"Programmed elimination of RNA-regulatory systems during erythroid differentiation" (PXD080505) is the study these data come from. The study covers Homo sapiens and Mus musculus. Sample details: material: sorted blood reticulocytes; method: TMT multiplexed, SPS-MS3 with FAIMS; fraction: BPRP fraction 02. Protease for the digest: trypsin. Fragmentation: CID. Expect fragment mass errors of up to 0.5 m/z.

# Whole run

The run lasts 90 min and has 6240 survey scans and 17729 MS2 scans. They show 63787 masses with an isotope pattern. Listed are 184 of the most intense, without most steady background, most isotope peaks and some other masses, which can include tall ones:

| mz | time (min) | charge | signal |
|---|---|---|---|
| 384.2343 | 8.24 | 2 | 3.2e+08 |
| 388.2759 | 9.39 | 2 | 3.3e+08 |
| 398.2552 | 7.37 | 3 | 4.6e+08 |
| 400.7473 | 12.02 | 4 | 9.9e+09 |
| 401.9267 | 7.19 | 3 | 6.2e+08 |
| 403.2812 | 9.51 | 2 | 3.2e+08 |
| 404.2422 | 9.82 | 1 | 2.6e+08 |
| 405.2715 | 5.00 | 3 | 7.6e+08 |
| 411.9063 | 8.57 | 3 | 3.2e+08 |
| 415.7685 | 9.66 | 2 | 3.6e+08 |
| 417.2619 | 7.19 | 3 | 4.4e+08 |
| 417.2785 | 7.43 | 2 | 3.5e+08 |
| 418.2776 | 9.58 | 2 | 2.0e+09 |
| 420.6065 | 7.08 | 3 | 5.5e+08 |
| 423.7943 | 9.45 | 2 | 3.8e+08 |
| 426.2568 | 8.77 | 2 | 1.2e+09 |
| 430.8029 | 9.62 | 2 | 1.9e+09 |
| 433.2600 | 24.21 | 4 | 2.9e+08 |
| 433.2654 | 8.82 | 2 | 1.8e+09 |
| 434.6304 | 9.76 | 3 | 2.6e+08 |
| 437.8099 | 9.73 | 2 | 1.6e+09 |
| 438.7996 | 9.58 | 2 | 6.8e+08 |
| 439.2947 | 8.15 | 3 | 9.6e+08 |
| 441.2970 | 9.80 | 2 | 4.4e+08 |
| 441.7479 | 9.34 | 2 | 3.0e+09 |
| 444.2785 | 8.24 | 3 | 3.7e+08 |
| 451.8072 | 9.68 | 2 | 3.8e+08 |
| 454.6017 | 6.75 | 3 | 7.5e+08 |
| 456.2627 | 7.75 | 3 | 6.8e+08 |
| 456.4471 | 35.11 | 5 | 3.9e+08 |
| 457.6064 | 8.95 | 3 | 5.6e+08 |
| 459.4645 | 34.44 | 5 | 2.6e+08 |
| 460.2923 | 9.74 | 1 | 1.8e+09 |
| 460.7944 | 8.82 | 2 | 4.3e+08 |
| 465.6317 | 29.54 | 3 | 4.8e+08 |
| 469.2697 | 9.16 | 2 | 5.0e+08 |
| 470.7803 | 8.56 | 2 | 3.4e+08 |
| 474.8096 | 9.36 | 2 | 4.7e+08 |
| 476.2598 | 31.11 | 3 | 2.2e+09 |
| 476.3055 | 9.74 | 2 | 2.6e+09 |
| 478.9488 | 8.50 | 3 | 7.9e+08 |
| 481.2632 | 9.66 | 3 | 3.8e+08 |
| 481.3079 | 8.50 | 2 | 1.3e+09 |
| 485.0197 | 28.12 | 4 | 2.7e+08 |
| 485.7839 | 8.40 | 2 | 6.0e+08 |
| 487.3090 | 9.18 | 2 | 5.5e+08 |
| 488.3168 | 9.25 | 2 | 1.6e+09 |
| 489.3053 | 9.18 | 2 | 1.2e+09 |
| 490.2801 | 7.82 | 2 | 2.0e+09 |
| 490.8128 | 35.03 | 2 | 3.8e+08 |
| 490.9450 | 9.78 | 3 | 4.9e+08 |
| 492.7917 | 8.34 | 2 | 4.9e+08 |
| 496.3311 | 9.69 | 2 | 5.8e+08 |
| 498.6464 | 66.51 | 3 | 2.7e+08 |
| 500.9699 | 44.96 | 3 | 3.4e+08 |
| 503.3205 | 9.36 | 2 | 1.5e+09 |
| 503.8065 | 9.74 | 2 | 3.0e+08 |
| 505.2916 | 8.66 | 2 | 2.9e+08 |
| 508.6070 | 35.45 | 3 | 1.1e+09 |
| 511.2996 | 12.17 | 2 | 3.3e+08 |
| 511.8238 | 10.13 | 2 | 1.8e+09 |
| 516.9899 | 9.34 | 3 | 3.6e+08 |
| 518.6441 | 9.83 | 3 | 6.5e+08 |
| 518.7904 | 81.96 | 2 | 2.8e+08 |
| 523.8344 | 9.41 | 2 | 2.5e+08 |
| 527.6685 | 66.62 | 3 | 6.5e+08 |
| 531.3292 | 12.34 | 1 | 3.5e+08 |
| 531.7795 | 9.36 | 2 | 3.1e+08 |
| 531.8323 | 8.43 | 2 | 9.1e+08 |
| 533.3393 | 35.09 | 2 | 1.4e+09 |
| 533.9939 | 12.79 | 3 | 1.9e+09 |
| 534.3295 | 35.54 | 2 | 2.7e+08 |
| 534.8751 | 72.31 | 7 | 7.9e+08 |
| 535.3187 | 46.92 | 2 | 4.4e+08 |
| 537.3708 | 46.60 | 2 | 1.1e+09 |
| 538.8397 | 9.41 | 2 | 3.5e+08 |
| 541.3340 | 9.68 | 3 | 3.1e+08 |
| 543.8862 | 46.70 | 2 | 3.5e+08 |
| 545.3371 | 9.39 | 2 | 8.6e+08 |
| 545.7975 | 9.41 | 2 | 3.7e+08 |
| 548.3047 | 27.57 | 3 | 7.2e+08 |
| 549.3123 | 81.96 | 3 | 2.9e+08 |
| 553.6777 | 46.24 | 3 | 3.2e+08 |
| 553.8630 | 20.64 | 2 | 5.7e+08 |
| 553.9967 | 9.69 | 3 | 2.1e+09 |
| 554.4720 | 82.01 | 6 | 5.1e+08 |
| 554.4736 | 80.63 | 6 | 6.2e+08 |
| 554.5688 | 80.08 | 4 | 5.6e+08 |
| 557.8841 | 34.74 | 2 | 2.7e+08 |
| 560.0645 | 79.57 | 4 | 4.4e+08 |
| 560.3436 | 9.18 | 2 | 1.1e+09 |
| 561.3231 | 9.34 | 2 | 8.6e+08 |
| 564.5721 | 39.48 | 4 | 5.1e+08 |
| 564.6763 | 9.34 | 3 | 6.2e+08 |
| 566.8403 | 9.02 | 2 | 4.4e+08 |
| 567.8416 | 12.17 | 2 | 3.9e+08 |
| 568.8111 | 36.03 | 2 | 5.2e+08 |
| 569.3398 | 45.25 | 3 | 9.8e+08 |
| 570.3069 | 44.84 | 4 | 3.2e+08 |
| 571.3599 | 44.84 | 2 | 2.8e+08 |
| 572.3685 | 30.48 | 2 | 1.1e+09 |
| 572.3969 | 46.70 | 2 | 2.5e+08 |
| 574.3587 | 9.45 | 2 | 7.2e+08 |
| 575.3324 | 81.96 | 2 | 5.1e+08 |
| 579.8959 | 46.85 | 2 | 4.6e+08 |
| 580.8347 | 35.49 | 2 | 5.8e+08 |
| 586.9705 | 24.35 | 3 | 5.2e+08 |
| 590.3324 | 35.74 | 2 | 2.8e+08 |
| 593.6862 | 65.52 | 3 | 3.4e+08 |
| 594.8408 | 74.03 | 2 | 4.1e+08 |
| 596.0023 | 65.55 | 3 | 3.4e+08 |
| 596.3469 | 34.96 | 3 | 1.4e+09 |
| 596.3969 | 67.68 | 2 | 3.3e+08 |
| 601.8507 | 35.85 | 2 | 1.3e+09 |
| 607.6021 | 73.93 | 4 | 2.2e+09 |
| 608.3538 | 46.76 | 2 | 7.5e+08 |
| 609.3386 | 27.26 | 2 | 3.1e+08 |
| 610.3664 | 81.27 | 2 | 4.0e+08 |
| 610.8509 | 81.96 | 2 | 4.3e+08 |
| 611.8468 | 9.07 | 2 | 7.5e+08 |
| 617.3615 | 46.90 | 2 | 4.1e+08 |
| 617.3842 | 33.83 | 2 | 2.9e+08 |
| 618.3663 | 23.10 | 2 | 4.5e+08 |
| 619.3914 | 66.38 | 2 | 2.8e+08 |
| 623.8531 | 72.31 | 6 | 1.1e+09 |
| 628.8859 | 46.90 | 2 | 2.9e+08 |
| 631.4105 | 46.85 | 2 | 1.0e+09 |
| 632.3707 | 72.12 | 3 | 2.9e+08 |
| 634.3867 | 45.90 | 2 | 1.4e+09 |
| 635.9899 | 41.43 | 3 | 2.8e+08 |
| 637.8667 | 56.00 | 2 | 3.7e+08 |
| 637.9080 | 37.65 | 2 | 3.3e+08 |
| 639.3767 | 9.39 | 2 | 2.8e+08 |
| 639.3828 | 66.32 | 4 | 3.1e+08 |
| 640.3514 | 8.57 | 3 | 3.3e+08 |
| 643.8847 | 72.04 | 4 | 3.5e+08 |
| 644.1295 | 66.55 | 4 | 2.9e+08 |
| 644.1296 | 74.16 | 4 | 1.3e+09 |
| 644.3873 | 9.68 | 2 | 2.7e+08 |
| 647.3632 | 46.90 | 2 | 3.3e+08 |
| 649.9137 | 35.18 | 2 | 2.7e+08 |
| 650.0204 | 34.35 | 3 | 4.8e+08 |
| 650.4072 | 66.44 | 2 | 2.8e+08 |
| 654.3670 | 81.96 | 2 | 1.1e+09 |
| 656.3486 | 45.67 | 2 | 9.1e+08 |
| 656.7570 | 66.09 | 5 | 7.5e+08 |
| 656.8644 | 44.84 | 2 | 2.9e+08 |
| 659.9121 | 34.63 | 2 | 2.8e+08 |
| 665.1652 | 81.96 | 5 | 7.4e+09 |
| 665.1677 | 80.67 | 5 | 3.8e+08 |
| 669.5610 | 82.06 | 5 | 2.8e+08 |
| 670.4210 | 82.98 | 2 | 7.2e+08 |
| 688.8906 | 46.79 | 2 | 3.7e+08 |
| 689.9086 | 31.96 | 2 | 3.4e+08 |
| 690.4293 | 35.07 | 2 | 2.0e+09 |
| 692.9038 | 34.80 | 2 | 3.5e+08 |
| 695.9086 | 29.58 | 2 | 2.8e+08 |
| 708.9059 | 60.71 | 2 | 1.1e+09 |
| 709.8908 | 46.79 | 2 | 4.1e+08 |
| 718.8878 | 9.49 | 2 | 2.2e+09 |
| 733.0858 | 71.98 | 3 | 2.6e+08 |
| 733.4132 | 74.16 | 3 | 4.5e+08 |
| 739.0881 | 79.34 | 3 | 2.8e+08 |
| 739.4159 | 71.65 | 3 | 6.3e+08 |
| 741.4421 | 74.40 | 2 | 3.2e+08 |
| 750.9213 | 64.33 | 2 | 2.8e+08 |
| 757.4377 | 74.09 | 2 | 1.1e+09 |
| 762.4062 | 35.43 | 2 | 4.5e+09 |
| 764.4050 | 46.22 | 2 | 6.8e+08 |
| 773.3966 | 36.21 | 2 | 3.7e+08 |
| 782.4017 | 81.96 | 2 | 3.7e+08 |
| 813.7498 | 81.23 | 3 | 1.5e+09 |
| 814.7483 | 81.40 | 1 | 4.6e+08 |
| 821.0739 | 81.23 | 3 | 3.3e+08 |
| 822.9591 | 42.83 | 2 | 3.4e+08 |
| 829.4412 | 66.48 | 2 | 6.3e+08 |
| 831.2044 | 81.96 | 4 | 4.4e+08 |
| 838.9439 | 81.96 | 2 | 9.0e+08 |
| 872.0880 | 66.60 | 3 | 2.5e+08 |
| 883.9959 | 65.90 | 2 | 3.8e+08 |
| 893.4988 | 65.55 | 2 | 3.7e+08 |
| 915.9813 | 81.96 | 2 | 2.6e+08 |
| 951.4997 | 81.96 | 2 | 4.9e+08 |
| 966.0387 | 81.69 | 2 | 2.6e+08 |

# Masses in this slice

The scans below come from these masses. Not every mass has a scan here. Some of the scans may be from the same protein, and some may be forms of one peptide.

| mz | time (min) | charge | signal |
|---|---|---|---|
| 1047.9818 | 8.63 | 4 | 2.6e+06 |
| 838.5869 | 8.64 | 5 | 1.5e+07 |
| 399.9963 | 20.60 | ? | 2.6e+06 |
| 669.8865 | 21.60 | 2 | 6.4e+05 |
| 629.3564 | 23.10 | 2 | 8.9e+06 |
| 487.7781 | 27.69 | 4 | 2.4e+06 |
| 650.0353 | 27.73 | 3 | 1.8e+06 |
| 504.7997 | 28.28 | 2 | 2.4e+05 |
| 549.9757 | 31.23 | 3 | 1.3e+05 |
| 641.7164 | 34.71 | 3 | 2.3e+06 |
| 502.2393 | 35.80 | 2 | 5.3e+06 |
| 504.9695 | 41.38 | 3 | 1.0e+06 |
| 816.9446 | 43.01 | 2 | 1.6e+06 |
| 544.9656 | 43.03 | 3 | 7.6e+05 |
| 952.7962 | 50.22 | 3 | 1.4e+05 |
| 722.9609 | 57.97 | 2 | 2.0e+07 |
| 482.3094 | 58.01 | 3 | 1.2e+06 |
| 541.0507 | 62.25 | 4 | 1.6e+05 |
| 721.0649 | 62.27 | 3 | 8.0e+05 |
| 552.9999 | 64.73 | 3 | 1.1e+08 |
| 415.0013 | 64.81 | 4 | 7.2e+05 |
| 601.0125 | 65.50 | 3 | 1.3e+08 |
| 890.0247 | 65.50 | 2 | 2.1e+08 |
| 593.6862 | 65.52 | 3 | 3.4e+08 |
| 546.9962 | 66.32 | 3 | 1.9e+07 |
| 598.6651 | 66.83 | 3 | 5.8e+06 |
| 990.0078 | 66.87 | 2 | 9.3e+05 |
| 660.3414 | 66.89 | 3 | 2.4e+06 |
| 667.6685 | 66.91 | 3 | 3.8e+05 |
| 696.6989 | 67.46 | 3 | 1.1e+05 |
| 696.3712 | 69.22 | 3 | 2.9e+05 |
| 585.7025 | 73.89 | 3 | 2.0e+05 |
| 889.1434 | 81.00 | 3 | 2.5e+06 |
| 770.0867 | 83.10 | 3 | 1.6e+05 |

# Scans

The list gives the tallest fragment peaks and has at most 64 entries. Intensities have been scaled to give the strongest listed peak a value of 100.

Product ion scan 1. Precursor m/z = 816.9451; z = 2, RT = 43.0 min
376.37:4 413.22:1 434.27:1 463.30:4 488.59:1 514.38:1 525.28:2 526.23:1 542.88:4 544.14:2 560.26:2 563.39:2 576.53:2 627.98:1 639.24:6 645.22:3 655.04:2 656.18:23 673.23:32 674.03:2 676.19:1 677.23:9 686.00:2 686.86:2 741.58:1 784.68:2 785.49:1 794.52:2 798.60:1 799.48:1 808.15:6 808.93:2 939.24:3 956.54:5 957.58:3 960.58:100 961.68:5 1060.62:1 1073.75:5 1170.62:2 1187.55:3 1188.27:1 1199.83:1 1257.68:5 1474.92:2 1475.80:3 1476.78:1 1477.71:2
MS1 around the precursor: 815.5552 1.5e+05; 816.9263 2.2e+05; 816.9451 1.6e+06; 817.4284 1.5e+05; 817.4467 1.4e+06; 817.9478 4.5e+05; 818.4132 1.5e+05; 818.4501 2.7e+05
First choice: MENANIPSVTLSK[+229.1629]
Reliability: very strong, 99%
Could also be: none close
From: Type II inositol 1,4,5-trisphosphate 5-phosphatase (Inpp5b, Q8K337)
Peak assignments: {"y7": 960.58, "b6": 673.23, "b6-NH3": 656.18, "y4": 677.23, "p-H2O++": 808.15, "b12": 1257.68, "y8": 1073.75, "b9": 956.54, "y7 isotope": 961.68, "y1": 376.37, "y2": 463.30, "b9 isotope": 957.58, "a6": 645.22, "b5": 560.26, "y3": 576.53}

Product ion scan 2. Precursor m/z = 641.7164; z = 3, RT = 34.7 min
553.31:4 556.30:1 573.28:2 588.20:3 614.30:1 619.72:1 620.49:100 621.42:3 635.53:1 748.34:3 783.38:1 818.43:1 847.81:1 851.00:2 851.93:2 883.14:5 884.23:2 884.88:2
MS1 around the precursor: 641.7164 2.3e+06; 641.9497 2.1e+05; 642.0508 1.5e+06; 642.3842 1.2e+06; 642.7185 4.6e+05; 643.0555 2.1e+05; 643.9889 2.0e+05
First choice: [+229.1629]-QLM[+15.9949]AEK[+229.1629]PQFK[+229.1629]
Reliability: strong, 90%
Could also be: none close
From: Spectrin beta chain, erythrocytic (Sptb, P15508)
Peak assignments: {"y5++": 553.31, "b6++": 588.20, "y4": 748.34}

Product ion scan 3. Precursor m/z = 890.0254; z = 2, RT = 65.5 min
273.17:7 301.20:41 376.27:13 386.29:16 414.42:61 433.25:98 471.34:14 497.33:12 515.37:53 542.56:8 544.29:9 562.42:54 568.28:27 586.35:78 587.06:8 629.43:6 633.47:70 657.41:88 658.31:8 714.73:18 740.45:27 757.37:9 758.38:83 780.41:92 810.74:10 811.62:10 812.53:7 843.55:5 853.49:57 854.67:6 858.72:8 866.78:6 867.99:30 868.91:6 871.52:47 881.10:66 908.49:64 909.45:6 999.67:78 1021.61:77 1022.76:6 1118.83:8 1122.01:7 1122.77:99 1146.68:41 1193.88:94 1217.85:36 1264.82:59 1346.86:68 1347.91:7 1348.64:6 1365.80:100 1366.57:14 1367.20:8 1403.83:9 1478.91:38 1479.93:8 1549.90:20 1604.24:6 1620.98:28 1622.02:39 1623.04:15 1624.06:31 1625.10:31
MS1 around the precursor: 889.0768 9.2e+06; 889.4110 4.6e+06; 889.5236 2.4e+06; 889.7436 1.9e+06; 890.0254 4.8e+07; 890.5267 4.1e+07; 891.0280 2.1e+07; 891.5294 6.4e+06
First choice: [+229.1629]-AITAATLQFAEGK[+229.1629]
Reliability: very strong, 99%
Could also be: none close
From: Spectrin beta chain, erythrocytic (Sptb, P15508)
Peak assignments: {"y11": 1365.80, "y8": 1122.77, "y2": 433.25, "y9": 1193.88, "y5": 780.41, "b5": 657.41, "b6": 758.38, "b4": 586.35, "b8": 999.67, "y7": 1021.61, "y4": 633.47, "b11": 1346.86, "p-H2O++": 881.10, "y6": 908.49, "b2": 414.42, "y10": 1264.82, "b7-H2O": 853.49, "y3": 562.42, "b3": 515.37, "b7": 871.52, "b9": 1146.68, "b1": 301.20, "y12": 1478.91, "b10": 1217.85, "b4-H2O": 568.28, "b6-H2O": 740.45, "a2": 386.29, "y1": 376.27, "b3-H2O": 497.33, "b12": 1403.83, "y3-H2O": 544.29, "b5 isotope": 658.31, "y12 isotope": 1479.93, "a9": 1118.83, "a1": 273.17, "y7 isotope": 1022.76, "y6 isotope": 909.45, "y11-NH3": 1348.64, "b7-H2O isotope": 854.67, "a5": 629.43, "a7": 843.55}

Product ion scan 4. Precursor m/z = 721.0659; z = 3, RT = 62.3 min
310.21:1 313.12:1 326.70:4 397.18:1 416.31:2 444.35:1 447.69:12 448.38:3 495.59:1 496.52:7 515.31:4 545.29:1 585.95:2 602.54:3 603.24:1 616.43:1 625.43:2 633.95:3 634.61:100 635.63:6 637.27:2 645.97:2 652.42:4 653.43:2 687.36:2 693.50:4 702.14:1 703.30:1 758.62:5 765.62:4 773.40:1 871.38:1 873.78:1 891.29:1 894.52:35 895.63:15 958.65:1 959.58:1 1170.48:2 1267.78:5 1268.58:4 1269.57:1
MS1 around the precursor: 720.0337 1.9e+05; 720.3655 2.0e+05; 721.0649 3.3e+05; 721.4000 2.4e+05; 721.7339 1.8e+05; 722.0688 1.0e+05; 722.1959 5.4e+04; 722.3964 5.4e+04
First choice: [+229.1629]-TLAHLEPPDSLAAAEAGIR
Reliability: very strong, 99%
Could also be: none close
From: Spectrin beta chain, erythrocytic (Sptb, P15508)
Peak assignments: {"y13++": 634.61, "b6": 894.52, "b6 isotope": 895.63, "b6++": 447.69, "b7++": 496.52, "y8": 758.62, "y13": 1267.78, "y13 isotope": 1268.58, "b4++": 326.70, "b11-H2O++": 693.50, "b4": 652.42, "b5": 765.62, "b3": 515.31, "b9++": 602.54, "y12": 1170.48, "b10++": 645.97, "y13-H2O++": 625.43, "y7": 687.36, "b4 isotope": 653.43, "b2": 444.35}

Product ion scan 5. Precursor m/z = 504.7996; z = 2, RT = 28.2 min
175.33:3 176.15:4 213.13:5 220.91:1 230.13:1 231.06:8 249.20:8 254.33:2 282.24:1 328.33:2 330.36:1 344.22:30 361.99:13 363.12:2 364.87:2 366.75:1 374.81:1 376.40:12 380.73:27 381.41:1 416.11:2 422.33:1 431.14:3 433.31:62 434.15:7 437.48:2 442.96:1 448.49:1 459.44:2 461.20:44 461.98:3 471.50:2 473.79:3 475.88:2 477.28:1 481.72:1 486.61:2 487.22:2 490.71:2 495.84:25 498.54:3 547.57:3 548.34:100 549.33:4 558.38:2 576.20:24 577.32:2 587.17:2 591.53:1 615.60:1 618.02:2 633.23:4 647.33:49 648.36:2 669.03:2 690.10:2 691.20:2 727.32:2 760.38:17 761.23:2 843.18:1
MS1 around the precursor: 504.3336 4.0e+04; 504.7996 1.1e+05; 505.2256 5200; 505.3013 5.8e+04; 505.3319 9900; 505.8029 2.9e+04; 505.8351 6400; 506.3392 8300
First choice: FTIVDGK[+229.1629]
Reliability: very strong, 99%
Could also be: none close
From: Mitochondrial inner membrane m-AAA protease component paraplegin (Spg7, Q3ULF4)
Peak assignments: {"y3": 548.34, "y2": 433.31, "y4": 647.33, "b4": 461.20, "b3-H2O": 344.22, "y5++": 380.73, "p-H2O++": 495.84, "b5": 576.20, "y5": 760.38, "b3": 361.99, "y1": 376.40, "b2": 249.20, "b2-H2O": 231.06, "y2 isotope": 434.15, "b6": 633.23, "y3 isotope": 549.33, "y6++": 431.14, "b5 isotope": 577.32, "y4 isotope": 648.36, "y2-NH3": 416.11, "y5 isotope": 761.23, "b3 isotope": 363.12}

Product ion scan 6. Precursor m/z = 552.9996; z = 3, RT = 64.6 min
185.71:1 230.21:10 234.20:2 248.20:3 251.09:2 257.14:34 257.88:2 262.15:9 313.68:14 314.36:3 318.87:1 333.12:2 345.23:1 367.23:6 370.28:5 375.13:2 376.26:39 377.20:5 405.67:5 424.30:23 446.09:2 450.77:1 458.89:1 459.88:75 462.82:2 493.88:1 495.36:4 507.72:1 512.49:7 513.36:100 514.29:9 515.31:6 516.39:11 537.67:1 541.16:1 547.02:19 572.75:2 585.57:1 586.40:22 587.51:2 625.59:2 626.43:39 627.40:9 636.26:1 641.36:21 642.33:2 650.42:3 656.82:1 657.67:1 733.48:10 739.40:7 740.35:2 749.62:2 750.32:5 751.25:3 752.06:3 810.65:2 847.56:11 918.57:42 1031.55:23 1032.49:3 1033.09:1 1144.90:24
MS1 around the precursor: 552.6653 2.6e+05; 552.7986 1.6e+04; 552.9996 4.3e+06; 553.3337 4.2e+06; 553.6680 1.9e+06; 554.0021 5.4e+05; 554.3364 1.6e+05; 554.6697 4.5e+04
First choice: [+229.1629]-DGLAFNALIHK[+229.1629]
Reliability: very strong, 99%
Could also be: none close
From: Spectrin beta chain, erythrocytic (Sptb, P15508)
Peak assignments: {"y2": 513.36, "b7++": 459.88, "b7": 918.57, "y3": 626.43, "y1": 376.26, "y2++": 257.14, "b8": 1031.55, "b6++": 424.30, "b4": 586.40, "b10++": 641.36, "p-H2O+++": 547.02, "y3++": 313.68, "b8++": 516.39, "b6": 847.56, "b5": 733.48, "y2 isotope": 514.29, "y3 isotope": 627.40, "y4": 739.40, "b5++": 367.23, "y5++": 405.67, "y1 isotope": 377.20, "y4++": 370.28, "y2-H2O": 495.36, "b8 isotope": 1032.49, "b9++": 572.75, "y5": 810.65, "y6++": 462.82, "y4 isotope": 740.35, "b4 isotope": 587.51, "b1": 345.23}

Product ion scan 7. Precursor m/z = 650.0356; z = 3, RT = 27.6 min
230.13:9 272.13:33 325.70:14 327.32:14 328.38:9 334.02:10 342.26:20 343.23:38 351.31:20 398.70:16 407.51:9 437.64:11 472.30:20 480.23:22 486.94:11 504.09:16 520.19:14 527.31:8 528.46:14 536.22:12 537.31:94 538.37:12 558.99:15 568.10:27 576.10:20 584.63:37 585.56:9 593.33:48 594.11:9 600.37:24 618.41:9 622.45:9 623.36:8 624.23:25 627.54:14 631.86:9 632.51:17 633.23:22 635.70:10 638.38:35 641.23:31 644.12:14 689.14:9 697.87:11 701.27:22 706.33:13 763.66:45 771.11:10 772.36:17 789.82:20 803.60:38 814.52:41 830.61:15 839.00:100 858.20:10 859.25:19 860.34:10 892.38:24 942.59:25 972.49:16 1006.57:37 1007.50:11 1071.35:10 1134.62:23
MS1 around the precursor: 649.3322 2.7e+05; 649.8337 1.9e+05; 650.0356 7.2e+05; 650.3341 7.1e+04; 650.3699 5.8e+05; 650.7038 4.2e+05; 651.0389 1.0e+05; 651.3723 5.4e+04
First choice: K[+229.1629]NQTLQNEILGHAPR
Reliability: very strong, 98%
Could also be: none close
From: Spectrin beta chain, erythrocytic (Sptb, P15508)
Peak assignments: {"b13++": 839.00, "y5": 537.31, "b8++": 593.33, "y7": 763.66, "b5": 814.52, "b12++": 803.60, "y3": 343.23, "y9": 1006.57, "y2": 272.13, "y10++": 568.10, "b6": 942.59, "b3": 600.37, "y10": 1134.62, "y4": 480.23, "b4++": 351.31, "b2": 472.30, "y9++": 504.09, "y6++": 325.70, "p-H2O+++": 644.12, "b10++": 706.33, "y5 isotope": 538.37, "y9 isotope": 1007.50}

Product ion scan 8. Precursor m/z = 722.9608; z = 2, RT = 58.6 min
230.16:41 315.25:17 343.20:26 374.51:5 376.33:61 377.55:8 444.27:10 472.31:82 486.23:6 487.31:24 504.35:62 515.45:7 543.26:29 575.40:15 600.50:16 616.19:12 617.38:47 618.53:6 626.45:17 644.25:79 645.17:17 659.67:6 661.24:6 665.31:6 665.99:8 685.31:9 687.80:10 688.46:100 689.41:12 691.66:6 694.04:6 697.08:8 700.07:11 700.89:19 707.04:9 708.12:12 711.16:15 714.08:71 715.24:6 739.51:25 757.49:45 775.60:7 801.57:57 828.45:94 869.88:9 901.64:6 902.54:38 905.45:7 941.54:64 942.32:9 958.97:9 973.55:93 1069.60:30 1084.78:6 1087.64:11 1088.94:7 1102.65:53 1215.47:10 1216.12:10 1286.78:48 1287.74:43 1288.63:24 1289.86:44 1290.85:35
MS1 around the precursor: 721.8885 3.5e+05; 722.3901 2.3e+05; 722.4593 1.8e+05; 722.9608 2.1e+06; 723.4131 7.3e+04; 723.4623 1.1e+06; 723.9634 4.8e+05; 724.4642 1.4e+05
First choice: [+229.1629]-LEATLALQK[+229.1629]
Reliability: very strong, 99%
Could also be: none close
From: Spectrin beta chain, erythrocytic (Sptb, P15508)
Peak assignments: {"y4": 688.46, "b6": 828.45, "y7": 973.55, "b2": 472.31, "b4": 644.25, "p-H2O++": 714.08, "b7": 941.54, "y2": 504.35, "y1": 376.33, "y5": 801.57, "y8": 1102.65, "y3": 617.38, "b5": 757.49, "y6": 902.54, "b8": 1069.60, "b3": 543.26, "b1": 343.20, "b5-H2O": 739.51, "y2-NH3 or y7++": 487.31, "a1": 315.25, "b4 isotope": 645.17, "y4 isotope": 689.41, "a2": 444.27, "a3": 515.45, "y2-H2O": 486.23, "y3 isotope": 618.53}

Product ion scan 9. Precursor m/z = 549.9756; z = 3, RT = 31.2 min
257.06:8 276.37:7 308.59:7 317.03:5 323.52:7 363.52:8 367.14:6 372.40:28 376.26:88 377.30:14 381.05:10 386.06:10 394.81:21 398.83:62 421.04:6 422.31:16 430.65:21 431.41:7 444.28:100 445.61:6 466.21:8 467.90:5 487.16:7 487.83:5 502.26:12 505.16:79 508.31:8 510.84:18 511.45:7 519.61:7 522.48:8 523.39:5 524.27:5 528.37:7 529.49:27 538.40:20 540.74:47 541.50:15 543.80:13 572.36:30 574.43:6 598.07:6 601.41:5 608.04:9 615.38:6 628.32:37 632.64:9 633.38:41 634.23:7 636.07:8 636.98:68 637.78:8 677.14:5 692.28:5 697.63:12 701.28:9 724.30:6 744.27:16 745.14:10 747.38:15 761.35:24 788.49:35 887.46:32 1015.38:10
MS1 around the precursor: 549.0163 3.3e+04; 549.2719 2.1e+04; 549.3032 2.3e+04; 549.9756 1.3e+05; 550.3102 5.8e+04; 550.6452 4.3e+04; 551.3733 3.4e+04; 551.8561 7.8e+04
First choice: [+229.1629]-DAIVC[+57.0215]VQQEK[+229.1629]
Reliability: very strong, 99%
Could also be: none close
From: RB1-inducible coiled-coil protein 1 (Rb1cc1, Q9ESK9)
Peak assignments: {"b6++": 444.28, "y1": 376.26, "y2": 505.16, "b9++": 636.98, "y3": 633.38, "b4": 628.32, "b5": 788.49, "b6": 887.46, "b8++": 572.36, "b3": 529.49, "y4": 761.35, "y5++": 430.65, "b5++": 394.81, "y6++": 510.84, "y1 isotope": 377.30, "b7": 1015.38, "y8-H2O++": 608.04, "b7++": 508.31, "y3 isotope": 634.23, "y3-H2O": 615.38}

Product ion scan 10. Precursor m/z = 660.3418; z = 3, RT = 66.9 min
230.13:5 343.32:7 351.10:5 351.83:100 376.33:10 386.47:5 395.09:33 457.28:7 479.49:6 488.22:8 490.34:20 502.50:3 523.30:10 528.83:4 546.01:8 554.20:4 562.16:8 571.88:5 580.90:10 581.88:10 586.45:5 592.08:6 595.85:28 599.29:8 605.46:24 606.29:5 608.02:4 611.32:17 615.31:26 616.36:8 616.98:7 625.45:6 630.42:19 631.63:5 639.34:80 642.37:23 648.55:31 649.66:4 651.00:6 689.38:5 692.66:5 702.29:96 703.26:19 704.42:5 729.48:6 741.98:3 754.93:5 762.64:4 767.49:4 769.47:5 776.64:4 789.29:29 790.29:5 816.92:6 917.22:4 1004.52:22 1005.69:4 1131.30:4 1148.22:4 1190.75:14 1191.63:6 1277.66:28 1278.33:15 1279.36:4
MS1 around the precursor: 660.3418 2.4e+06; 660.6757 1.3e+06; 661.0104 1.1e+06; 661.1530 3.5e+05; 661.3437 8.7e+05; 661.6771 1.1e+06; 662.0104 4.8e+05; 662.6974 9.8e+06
First choice: [+229.1629]-IIWSC[+57.0215]DWSPDNK[+229.1629]
Reliability: very strong, 99%
Could also be: none close
From: Elongator complex protein 2 (Elp2, Q91WG4)
Peak assignments: {"y4++": 351.83, "y4": 702.29, "b8++": 639.34, "y5++": 395.09, "y5": 789.29, "b7++": 595.85, "b8": 1277.66, "y3": 605.46, "b3": 642.37, "b6": 1004.52, "y2": 490.34, "b8-H2O++": 630.42, "y4 isotope": 703.26, "b7": 1190.75, "y1": 376.33, "y7++": 546.01, "y6++": 488.22, "b1": 343.32, "b7 isotope": 1191.63, "b4": 729.48, "y5 isotope": 790.29, "y3 isotope": 606.29, "y10++": 762.64, "b6 isotope": 1005.69}

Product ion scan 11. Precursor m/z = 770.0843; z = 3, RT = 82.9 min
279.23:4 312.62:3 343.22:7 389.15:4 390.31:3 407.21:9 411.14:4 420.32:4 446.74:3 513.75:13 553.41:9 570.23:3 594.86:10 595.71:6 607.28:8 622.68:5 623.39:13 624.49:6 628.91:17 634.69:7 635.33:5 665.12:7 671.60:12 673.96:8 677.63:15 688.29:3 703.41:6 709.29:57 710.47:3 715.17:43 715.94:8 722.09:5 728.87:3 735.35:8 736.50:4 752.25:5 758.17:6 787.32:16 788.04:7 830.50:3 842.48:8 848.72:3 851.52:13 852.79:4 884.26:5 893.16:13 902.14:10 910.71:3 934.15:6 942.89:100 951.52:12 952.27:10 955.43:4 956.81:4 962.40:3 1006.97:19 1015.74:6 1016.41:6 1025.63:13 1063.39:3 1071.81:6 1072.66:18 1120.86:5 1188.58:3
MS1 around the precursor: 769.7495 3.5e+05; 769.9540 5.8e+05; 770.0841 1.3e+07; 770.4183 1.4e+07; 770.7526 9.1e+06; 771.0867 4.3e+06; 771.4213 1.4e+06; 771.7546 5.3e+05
First choice: [+229.1629]-LPLAQSADYGTNLQTVQLF
Reliability: strong, 90%
Could also be: none close
From: Spectrin beta chain, erythrocytic (Sptb, P15508)
Peak assignments: {"b16-H2O++": 942.89, "b13++": 787.32, "b8": 1025.63, "b10++": 623.39, "b15-H2O++": 893.16, "b14++": 851.52, "b16++": 951.52, "b9++": 594.86, "b15++": 902.14, "y3": 407.21, "b3": 553.41, "b11++": 673.96, "b14-H2O++": 842.48, "y6": 735.35, "y5": 607.28, "b1": 343.22, "y2": 279.23, "y6 isotope": 736.50, "b9": 1188.58, "y7-H2O": 830.50}

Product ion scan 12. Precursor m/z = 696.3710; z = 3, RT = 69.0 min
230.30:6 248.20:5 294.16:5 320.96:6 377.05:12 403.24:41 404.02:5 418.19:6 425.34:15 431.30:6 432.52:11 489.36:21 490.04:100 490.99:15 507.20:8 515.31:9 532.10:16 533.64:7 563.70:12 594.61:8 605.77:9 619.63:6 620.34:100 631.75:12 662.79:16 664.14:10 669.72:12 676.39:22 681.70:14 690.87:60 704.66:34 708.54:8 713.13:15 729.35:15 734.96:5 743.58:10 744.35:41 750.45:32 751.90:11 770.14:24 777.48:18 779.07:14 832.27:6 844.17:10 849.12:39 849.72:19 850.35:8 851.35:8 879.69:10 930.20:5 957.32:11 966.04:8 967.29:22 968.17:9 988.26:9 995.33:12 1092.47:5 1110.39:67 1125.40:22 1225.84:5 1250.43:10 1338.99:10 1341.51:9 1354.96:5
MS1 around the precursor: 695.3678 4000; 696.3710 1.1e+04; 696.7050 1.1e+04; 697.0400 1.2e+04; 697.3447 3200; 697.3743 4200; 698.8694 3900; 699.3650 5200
First choice: [+229.1629]-K[+229.1629]FEDFLVSMENNR
Reliability: very strong, 99%
Could also be: none close
From: Spectrin beta chain, erythrocytic (Sptb, P15508)
Peak assignments: {"b6++": 620.34, "b4++": 490.04, "y3": 403.24, "y7": 849.12, "y12++ or y6": 750.45, "b5": 1125.40, "y4": 532.10, "y7++": 425.34, "b8++": 713.13, "b5++": 563.70, "b7++": 669.72, "b3++": 432.52, "b12++": 957.32, "y7-NH3": 832.27, "y9-NH3": 1092.47, "b1++": 294.16}

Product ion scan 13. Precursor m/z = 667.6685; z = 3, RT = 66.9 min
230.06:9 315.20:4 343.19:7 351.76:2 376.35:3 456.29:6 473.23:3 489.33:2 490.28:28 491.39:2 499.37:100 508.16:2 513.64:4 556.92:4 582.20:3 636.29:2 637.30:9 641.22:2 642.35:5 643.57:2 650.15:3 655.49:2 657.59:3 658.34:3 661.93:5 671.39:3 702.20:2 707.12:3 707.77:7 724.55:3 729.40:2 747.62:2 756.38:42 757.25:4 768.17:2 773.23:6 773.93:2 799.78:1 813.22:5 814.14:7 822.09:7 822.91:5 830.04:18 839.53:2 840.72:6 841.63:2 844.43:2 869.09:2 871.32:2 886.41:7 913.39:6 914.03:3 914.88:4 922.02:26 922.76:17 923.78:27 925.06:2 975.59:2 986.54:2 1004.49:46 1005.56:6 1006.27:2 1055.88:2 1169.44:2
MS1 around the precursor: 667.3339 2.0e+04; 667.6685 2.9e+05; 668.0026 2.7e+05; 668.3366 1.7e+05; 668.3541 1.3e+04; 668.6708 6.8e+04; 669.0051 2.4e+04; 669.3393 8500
Relative to scan 10, this peptide measures about 21.98 Da heavier. Shared peaks include that scan's b1, b3, y1, y2 and y4++. Moved by the same mass, divided by the ion's charge: that scan's y7++ to 556.92, y10++ to 773.23.
First choice: [+229.1629]-IIWSC[+57.0215]DWSPDNK[+229.1629] and a sodium ion in place of a proton (+21.982 Da), position not fixed by the fragments
Reliability: strong, 90%
Could also be: none close
From: Elongator complex protein 2 (Elp2, Q91WG4)
Peak assignments: {"b10++": 756.38, "y2": 490.28, "y11++": 830.04, "b1": 343.19, "y10++": 773.23, "b2": 456.29, "b3": 642.35, "y7++": 556.92, "a1": 315.20, "y2-NH3": 473.23, "y1": 376.35, "y6": 975.59, "y2 isotope": 491.39, "y4++": 351.76}

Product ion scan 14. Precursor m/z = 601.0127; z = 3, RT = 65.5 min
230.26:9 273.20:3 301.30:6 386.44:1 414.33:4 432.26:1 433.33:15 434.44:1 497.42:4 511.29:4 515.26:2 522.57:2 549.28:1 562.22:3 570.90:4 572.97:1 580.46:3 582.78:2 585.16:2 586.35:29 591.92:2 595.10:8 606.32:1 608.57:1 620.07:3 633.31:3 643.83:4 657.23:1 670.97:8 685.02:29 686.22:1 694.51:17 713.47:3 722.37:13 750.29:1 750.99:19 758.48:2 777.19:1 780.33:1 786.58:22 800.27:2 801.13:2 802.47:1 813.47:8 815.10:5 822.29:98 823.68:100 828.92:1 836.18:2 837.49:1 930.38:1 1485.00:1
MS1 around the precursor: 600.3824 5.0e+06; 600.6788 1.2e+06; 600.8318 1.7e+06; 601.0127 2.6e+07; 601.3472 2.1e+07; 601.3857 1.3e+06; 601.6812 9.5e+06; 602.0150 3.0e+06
First choice: no peptide assigned

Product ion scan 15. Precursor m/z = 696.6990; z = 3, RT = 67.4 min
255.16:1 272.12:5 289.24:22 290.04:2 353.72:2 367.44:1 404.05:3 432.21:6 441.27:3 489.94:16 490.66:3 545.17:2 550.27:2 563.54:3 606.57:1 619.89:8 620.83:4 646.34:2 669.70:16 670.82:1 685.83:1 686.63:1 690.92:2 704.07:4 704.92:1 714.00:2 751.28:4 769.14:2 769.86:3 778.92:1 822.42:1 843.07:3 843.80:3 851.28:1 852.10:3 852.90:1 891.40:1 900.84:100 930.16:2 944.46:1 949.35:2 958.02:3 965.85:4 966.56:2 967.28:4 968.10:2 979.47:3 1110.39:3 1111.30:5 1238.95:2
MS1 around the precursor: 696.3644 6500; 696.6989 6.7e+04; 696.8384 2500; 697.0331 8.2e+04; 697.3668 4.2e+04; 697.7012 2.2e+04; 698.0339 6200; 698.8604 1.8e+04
Relative to scan 12, this peptide measures about 0.98 Da heavier. Recurring here: that scan's b3++, b4++, b5++, b6++ and b7++.
First choice: [+229.1629]-K[+229.1629]FEDFLVSMEN[+0.9840]NR
Reliability: very strong, 98%
Could also be: none close
From: Spectrin beta chain, erythrocytic (Sptb, P15508)
Peak assignments: {"b11++": 900.84, "y2": 289.24, "b7++": 669.70, "b4++": 489.94, "b6++": 619.89, "b3++": 432.21, "y2-NH3": 272.12, "b8-H2O++": 704.07, "b5++": 563.54, "y3": 404.05, "b10++": 843.07, "y9": 1110.39, "p-H2O+++": 690.92}

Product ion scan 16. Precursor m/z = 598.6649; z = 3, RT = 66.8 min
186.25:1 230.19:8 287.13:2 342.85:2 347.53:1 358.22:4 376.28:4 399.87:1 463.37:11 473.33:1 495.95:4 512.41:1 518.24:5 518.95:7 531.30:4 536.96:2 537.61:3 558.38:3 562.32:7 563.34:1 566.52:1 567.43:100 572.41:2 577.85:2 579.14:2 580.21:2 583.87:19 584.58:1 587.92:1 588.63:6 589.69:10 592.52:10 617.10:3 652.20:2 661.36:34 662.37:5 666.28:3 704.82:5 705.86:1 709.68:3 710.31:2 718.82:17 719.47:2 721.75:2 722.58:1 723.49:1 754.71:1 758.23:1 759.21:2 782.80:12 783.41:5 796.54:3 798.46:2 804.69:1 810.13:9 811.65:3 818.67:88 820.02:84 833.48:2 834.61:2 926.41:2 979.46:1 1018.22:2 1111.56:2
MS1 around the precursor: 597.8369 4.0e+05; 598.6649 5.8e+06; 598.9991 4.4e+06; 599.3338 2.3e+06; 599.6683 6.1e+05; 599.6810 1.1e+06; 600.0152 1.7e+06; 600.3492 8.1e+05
First choice: [+229.1629]-GVSFTFGADVVSK[+229.1629] and a sodium ion in place of a proton (+21.982 Da), position not fixed by the fragments
Reliability: weak, 40%
Could also be: something else (weak, 60%)
From: Serine/threonine-protein phosphatase PP1-beta catalytic subunit (Ppp1cb, P62141), if the peptide is right
Peak assignments: {"b9++": 567.43, "y4 or y10++": 661.36, "y2 or b7++": 463.37, "y3": 562.32, "y11++": 704.82, "y1": 376.28, "b9-H2O++": 558.38, "b11++": 666.28, "y8++": 537.61, "y5": 798.46, "b1": 287.13, "y3 isotope": 563.34}

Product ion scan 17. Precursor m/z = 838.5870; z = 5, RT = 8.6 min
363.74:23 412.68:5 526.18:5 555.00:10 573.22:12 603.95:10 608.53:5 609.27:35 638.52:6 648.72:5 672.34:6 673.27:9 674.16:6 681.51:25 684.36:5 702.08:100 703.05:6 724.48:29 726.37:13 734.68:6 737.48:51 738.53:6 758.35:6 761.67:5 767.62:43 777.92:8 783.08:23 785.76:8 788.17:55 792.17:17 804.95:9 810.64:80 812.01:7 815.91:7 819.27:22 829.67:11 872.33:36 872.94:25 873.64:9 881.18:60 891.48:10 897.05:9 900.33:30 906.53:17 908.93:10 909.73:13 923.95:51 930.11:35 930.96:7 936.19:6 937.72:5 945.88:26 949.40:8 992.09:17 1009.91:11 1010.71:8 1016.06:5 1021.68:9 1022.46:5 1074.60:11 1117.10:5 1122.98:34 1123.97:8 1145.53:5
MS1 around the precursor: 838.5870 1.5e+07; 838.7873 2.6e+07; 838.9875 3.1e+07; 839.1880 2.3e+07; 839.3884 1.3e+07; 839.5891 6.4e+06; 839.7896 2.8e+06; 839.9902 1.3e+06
First choice: [+229.1629]-ERQT[+79.9663]PERPTEEPGPQEEEGETAGEAPQVHHAATER
Reliability: strong, 90%
Could also be: none close
From: Spectrin beta chain, erythrocytic (Sptb, P15508)
Peak assignments: {"y13++": 702.08, "b18+++ or y23+++": 810.64, "y17++": 881.18, "y15++": 788.17, "y14++": 737.48, "b10++ or b17+++": 767.62, "b22+++": 930.11, "y18++": 945.88, "b11-H3PO4++": 783.08, "b4-H3PO4++": 363.74, "p-H3PO4^5": 819.27, "b24+++": 992.09, "b4-H3PO4": 726.37, "y10++": 573.22, "y19++": 1009.91, "b19+++": 829.67, "y20++": 1074.60, "b7-H3PO4++": 555.00, "b13++ or b14-H3PO4++": 908.93, "b15++": 1021.68, "y10": 1145.53, "y6": 684.36}

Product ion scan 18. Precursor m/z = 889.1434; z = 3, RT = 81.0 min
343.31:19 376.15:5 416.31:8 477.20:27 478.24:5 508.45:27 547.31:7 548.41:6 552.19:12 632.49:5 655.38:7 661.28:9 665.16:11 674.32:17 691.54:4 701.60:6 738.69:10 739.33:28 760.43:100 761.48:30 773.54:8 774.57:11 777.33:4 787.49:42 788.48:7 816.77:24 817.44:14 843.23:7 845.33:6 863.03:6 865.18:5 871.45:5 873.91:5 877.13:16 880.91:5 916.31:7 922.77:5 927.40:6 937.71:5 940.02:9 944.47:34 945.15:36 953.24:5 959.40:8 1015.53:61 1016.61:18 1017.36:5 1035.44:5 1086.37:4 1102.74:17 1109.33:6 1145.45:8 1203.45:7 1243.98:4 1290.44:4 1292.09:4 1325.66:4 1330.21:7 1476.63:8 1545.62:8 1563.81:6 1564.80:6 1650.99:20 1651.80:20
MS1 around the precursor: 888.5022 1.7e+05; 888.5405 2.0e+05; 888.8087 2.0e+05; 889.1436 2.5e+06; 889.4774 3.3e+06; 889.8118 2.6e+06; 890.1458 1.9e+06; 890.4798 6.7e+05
First choice: [+229.1629]-IPSFLPNSDEFSSPSAPSVTK[+229.1629]
Reliability: very strong, 99%
Could also be: none close
From: A-kinase anchor protein 13 (Akap13, E9Q394)
Peak assignments: {"y5": 760.43, "y8": 1015.53, "b5": 787.49, "b16-H2O++": 944.47, "y5 isotope": 761.48, "b11++": 739.33, "y2": 477.20, "y8++": 508.45, "b13-H2O++": 816.77, "b13": 1650.99, "b13 isotope": 1651.80, "b1": 343.31, "y8 isotope": 1016.61, "y9": 1102.74, "b4": 674.32, "y9++": 552.19, "b10++": 665.16, "y16++": 940.02, "y6++": 416.31, "b20++": 1145.45, "b12-H2O++": 773.54, "b11": 1476.63, "b5 isotope": 788.48, "b12 isotope": 1564.80, "b12": 1563.81, "y2 isotope": 478.24, "y1": 376.15}

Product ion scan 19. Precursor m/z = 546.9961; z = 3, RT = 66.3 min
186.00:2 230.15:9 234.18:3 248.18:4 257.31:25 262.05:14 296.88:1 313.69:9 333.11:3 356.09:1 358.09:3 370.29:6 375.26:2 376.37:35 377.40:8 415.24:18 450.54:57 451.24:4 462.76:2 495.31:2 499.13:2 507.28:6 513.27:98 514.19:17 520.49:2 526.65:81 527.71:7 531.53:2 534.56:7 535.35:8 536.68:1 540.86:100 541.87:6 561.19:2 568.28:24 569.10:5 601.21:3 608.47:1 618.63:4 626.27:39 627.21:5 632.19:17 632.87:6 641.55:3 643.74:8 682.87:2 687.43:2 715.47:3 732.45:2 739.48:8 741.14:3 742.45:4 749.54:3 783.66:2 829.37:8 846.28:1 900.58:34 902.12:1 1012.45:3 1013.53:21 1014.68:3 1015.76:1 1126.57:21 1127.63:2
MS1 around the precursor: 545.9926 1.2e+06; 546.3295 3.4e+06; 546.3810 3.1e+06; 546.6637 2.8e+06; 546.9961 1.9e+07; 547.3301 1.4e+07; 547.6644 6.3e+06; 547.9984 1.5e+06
Compared with scan 6, this peptide measures about 18.01 Da lighter. The peaks in common include scan 6's y1, y2, y2++, y3, y3++, y4, y4++ and y6++. Shifted by that mass, divided by the ion's charge: scan 6's b4 to 568.28, b5 to 715.47, b6 to 829.37, b6++ to 415.24, b7 to 900.58.
First choice: [+229.1629]-D[-18.0106]GLAFNALIHK[+229.1629]
Reliability: strong, 85%
Could also be: something else (very weak, 15%)
From: Spectrin beta chain, erythrocytic (Sptb, P15508)
Peak assignments: {"p-H2O+++": 540.86, "y2": 513.27, "b7++": 450.54, "y3": 626.27, "y1": 376.37, "b7": 900.58, "y2++": 257.31, "b4": 568.28, "b8": 1013.53, "b9": 1126.57, "b6++": 415.24, "b10++": 632.19, "y2 isotope": 514.19, "y3++": 313.69, "y4": 739.48, "b6": 829.37, "y1 isotope": 377.40, "b8++": 507.28, "y4++": 370.29, "b4 isotope": 569.10, "y3 isotope": 627.21, "b8 isotope": 1014.68, "b5": 715.47, "b9 isotope": 1127.63, "y6++": 462.76}

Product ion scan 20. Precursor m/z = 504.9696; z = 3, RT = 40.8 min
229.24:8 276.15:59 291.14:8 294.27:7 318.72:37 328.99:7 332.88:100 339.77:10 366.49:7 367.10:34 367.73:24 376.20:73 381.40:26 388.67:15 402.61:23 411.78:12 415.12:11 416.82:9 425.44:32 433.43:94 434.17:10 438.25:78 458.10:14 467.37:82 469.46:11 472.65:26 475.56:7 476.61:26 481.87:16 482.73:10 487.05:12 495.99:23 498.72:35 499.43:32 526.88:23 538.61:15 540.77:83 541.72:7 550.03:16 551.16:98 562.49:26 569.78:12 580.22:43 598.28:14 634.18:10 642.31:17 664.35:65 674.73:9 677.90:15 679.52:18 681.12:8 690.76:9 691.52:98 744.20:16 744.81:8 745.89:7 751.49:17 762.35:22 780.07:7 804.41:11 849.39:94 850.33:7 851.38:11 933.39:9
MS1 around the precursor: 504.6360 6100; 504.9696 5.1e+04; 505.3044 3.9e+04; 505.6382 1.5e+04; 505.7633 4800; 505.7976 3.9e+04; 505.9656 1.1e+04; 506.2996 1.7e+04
First choice: no reliable match

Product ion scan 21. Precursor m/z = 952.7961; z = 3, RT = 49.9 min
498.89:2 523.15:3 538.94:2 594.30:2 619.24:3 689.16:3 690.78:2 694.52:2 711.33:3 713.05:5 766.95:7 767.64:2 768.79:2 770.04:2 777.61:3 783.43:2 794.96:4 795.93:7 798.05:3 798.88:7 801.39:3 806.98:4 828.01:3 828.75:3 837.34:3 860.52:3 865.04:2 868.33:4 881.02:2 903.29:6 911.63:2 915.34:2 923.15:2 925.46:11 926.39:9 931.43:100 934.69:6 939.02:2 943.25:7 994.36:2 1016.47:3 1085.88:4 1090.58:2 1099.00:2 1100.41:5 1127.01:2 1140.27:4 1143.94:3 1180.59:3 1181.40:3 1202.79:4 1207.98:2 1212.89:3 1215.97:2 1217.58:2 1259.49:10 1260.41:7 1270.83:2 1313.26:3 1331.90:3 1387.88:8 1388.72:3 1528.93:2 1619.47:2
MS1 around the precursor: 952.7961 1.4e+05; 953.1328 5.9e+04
First choice: [+229.1629]-HQAFM[+15.9949]AELASHQGWLENIDAEGR with an M+1 precursor
Reliability: strong, 95%
Could also be: none close
From: Spectrin beta chain, erythrocytic (Sptb, P15508)
Peak assignments: {"b6": 931.43, "y11": 1259.49, "y11 isotope": 1260.41, "b12++": 798.88, "y8": 903.29, "b5": 860.52, "y9": 1016.47, "y12++": 694.52}

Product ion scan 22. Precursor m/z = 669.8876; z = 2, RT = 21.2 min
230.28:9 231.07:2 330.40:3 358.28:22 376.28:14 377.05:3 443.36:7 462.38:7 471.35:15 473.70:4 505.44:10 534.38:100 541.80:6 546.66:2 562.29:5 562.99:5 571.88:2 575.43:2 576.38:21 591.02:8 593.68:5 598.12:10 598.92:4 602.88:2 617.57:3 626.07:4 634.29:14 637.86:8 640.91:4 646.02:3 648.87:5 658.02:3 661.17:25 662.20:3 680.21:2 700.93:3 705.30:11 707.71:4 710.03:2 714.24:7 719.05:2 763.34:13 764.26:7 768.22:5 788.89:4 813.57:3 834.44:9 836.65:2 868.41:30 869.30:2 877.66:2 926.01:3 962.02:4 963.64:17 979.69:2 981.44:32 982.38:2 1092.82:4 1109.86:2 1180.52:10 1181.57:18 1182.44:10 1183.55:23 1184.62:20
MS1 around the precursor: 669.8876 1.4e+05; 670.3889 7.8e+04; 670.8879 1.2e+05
First choice: [+229.1629]-QLYEAEK[+229.1629]
Reliability: very strong, 99%
Could also be: none close
From: RB1-inducible coiled-coil protein 1 (Rb1cc1, Q9ESK9)
Peak assignments: {"y6": 981.44, "y5": 868.41, "p-H2O++": 661.17, "b1": 358.28, "y3": 576.38, "b6": 963.64, "b2": 471.35, "b3": 634.29, "y1": 376.28, "b4": 763.34, "y4": 705.30, "y2": 505.44, "b5": 834.44, "a2": 443.36, "b4 isotope": 764.26, "y6 isotope": 982.38, "y5 isotope": 869.30}

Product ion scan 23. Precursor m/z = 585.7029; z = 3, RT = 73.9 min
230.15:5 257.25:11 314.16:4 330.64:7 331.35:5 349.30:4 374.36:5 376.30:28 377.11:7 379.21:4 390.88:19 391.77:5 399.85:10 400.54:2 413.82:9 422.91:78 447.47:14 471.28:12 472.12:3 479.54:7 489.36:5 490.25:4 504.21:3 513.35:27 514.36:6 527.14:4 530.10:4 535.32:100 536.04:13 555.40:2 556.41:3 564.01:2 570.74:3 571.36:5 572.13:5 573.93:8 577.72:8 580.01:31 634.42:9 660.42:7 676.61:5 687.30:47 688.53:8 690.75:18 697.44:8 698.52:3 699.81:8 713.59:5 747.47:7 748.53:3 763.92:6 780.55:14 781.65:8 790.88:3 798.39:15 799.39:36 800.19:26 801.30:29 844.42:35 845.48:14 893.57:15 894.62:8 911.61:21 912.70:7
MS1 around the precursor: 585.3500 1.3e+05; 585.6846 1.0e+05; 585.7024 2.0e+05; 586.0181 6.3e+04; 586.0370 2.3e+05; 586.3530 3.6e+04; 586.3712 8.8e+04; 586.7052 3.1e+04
First choice: [+229.1629]-QIILTLPSFHK[+229.1629]
Reliability: very strong, 99%
Could also be: none close
From: Type II inositol 1,4,5-trisphosphate 5-phosphatase (Inpp5b, Q8K337)
Peak assignments: {"y5++": 422.91, "y5": 844.42, "p-H2O+++": 580.01, "y1": 376.30, "y2": 513.35, "b6": 911.61, "b5-H2O++": 390.88, "b5": 798.39, "b6-H2O": 893.57, "b5-H2O": 780.55, "b6-H2O++": 447.47, "y5 isotope": 845.48, "b2": 471.28, "y2++": 257.25, "b5++": 399.85, "y5-H2O++": 413.82, "y10++": 699.81, "b4": 697.44, "b6-H2O isotope": 894.62, "b5-H2O isotope": 781.65, "y4": 747.47, "y1 isotope": 377.11, "b6 isotope": 912.70, "y3++": 330.64, "y3": 660.42, "y2 isotope": 514.36, "b4 isotope": 698.52, "y4 isotope": 748.53, "a3": 556.41, "b2 isotope": 472.12}

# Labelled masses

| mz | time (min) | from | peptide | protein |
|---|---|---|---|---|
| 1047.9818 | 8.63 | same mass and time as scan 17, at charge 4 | [+229.1629]-ERQT[+79.9663]PERPTEEPGPQEEEGETAGEAPQVHHAATER | Sptb |
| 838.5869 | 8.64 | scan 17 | [+229.1629]-ERQT[+79.9663]PERPTEEPGPQEEEGETAGEAPQVHHAATER | Sptb |
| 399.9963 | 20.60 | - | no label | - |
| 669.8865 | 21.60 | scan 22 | [+229.1629]-QLYEAEK[+229.1629] | Rb1cc1 |
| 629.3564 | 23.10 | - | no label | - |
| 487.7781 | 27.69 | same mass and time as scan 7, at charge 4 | K[+229.1629]NQTLQNEILGHAPR | Sptb |
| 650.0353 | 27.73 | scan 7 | K[+229.1629]NQTLQNEILGHAPR | Sptb |
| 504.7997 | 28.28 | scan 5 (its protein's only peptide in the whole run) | FTIVDGK[+229.1629] | Spg7 (rests on one peptide) |
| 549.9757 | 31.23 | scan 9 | [+229.1629]-DAIVC[+57.0215]VQQEK[+229.1629] | Rb1cc1 |
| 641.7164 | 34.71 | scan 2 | [+229.1629]-QLM[+15.9949]AEK[+229.1629]PQFK[+229.1629] | Sptb |
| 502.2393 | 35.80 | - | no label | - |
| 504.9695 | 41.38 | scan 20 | no label | - |
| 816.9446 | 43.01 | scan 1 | MENANIPSVTLSK[+229.1629] | Inpp5b |
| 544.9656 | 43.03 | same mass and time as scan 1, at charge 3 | MENANIPSVTLSK[+229.1629] | Inpp5b |
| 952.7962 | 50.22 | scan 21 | [+229.1629]-HQAFM[+15.9949]AELASHQGWLENIDAEGR with an M+1 precursor | Sptb |
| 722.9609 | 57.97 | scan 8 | [+229.1629]-LEATLALQK[+229.1629] | Sptb |
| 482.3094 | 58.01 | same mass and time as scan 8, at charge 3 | [+229.1629]-LEATLALQK[+229.1629] | Sptb |
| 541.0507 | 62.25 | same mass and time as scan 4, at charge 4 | [+229.1629]-TLAHLEPPDSLAAAEAGIR | Sptb |
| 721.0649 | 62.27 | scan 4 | [+229.1629]-TLAHLEPPDSLAAAEAGIR | Sptb |
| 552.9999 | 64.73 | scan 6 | [+229.1629]-DGLAFNALIHK[+229.1629] | Sptb |
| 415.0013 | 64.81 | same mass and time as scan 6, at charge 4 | [+229.1629]-DGLAFNALIHK[+229.1629] | Sptb |
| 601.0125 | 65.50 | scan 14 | no label | - |
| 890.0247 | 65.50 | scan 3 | [+229.1629]-AITAATLQFAEGK[+229.1629] | Sptb |
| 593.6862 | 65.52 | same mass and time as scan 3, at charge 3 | [+229.1629]-AITAATLQFAEGK[+229.1629] | Sptb |
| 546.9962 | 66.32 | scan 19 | [+229.1629]-D[-18.0106]GLAFNALIHK[+229.1629] | Sptb |
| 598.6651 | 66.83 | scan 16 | [+229.1629]-GVSFTFGADVVSK[+229.1629], carrying a sodium ion in place of a proton (+21.982 Da) at an undetermined site (only a guess) | Ppp1cb, if the peptide is right |
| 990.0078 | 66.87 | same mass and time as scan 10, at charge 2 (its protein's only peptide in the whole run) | [+229.1629]-IIWSC[+57.0215]DWSPDNK[+229.1629] | Elp2 (rests on one peptide) |
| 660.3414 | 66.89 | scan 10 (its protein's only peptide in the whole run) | [+229.1629]-IIWSC[+57.0215]DWSPDNK[+229.1629] | Elp2 (rests on one peptide) |
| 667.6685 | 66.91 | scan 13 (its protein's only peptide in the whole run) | [+229.1629]-IIWSC[+57.0215]DWSPDNK[+229.1629] plus a sodium ion in place of a proton (+21.982 Da), site not determined | Elp2 (rests on one peptide) |
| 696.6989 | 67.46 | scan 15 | [+229.1629]-K[+229.1629]FEDFLVSMEN[+0.9840]NR | Sptb |
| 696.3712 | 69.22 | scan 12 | [+229.1629]-K[+229.1629]FEDFLVSMENNR | Sptb |
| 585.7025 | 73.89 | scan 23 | [+229.1629]-QIILTLPSFHK[+229.1629] | Inpp5b |
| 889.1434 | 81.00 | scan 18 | [+229.1629]-IPSFLPNSDEFSSPSAPSVTK[+229.1629] | Akap13 |
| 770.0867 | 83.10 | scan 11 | [+229.1629]-LPLAQSADYGTNLQTVQLF | Sptb |

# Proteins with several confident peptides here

- Scans 1 and 23: 2 peptides of Type II inositol 1,4,5-trisphosphate 5-phosphatase (Inpp5b, Q8K337). These scans cover residues 662-674 and 918-928 of its 993 residues.
- Scans 2, 3, 4, 6, 7, 8, 11, 12, 15, 17, 19 and 21: 10 peptides of Spectrin beta chain, erythrocytic (Sptb, P15508). These scans cover residues 204-214, 516-524, 578-590, 1182-1213, 1307-1339, 1490-1508, 1511-1525 and 2069-2103 of its 2128 residues.
- Scans 9 and 22: 2 peptides of RB1-inducible coiled-coil protein 1 (Rb1cc1, Q9ESK9). These scans cover residues 525-531 and 920-929 of its 1588 residues.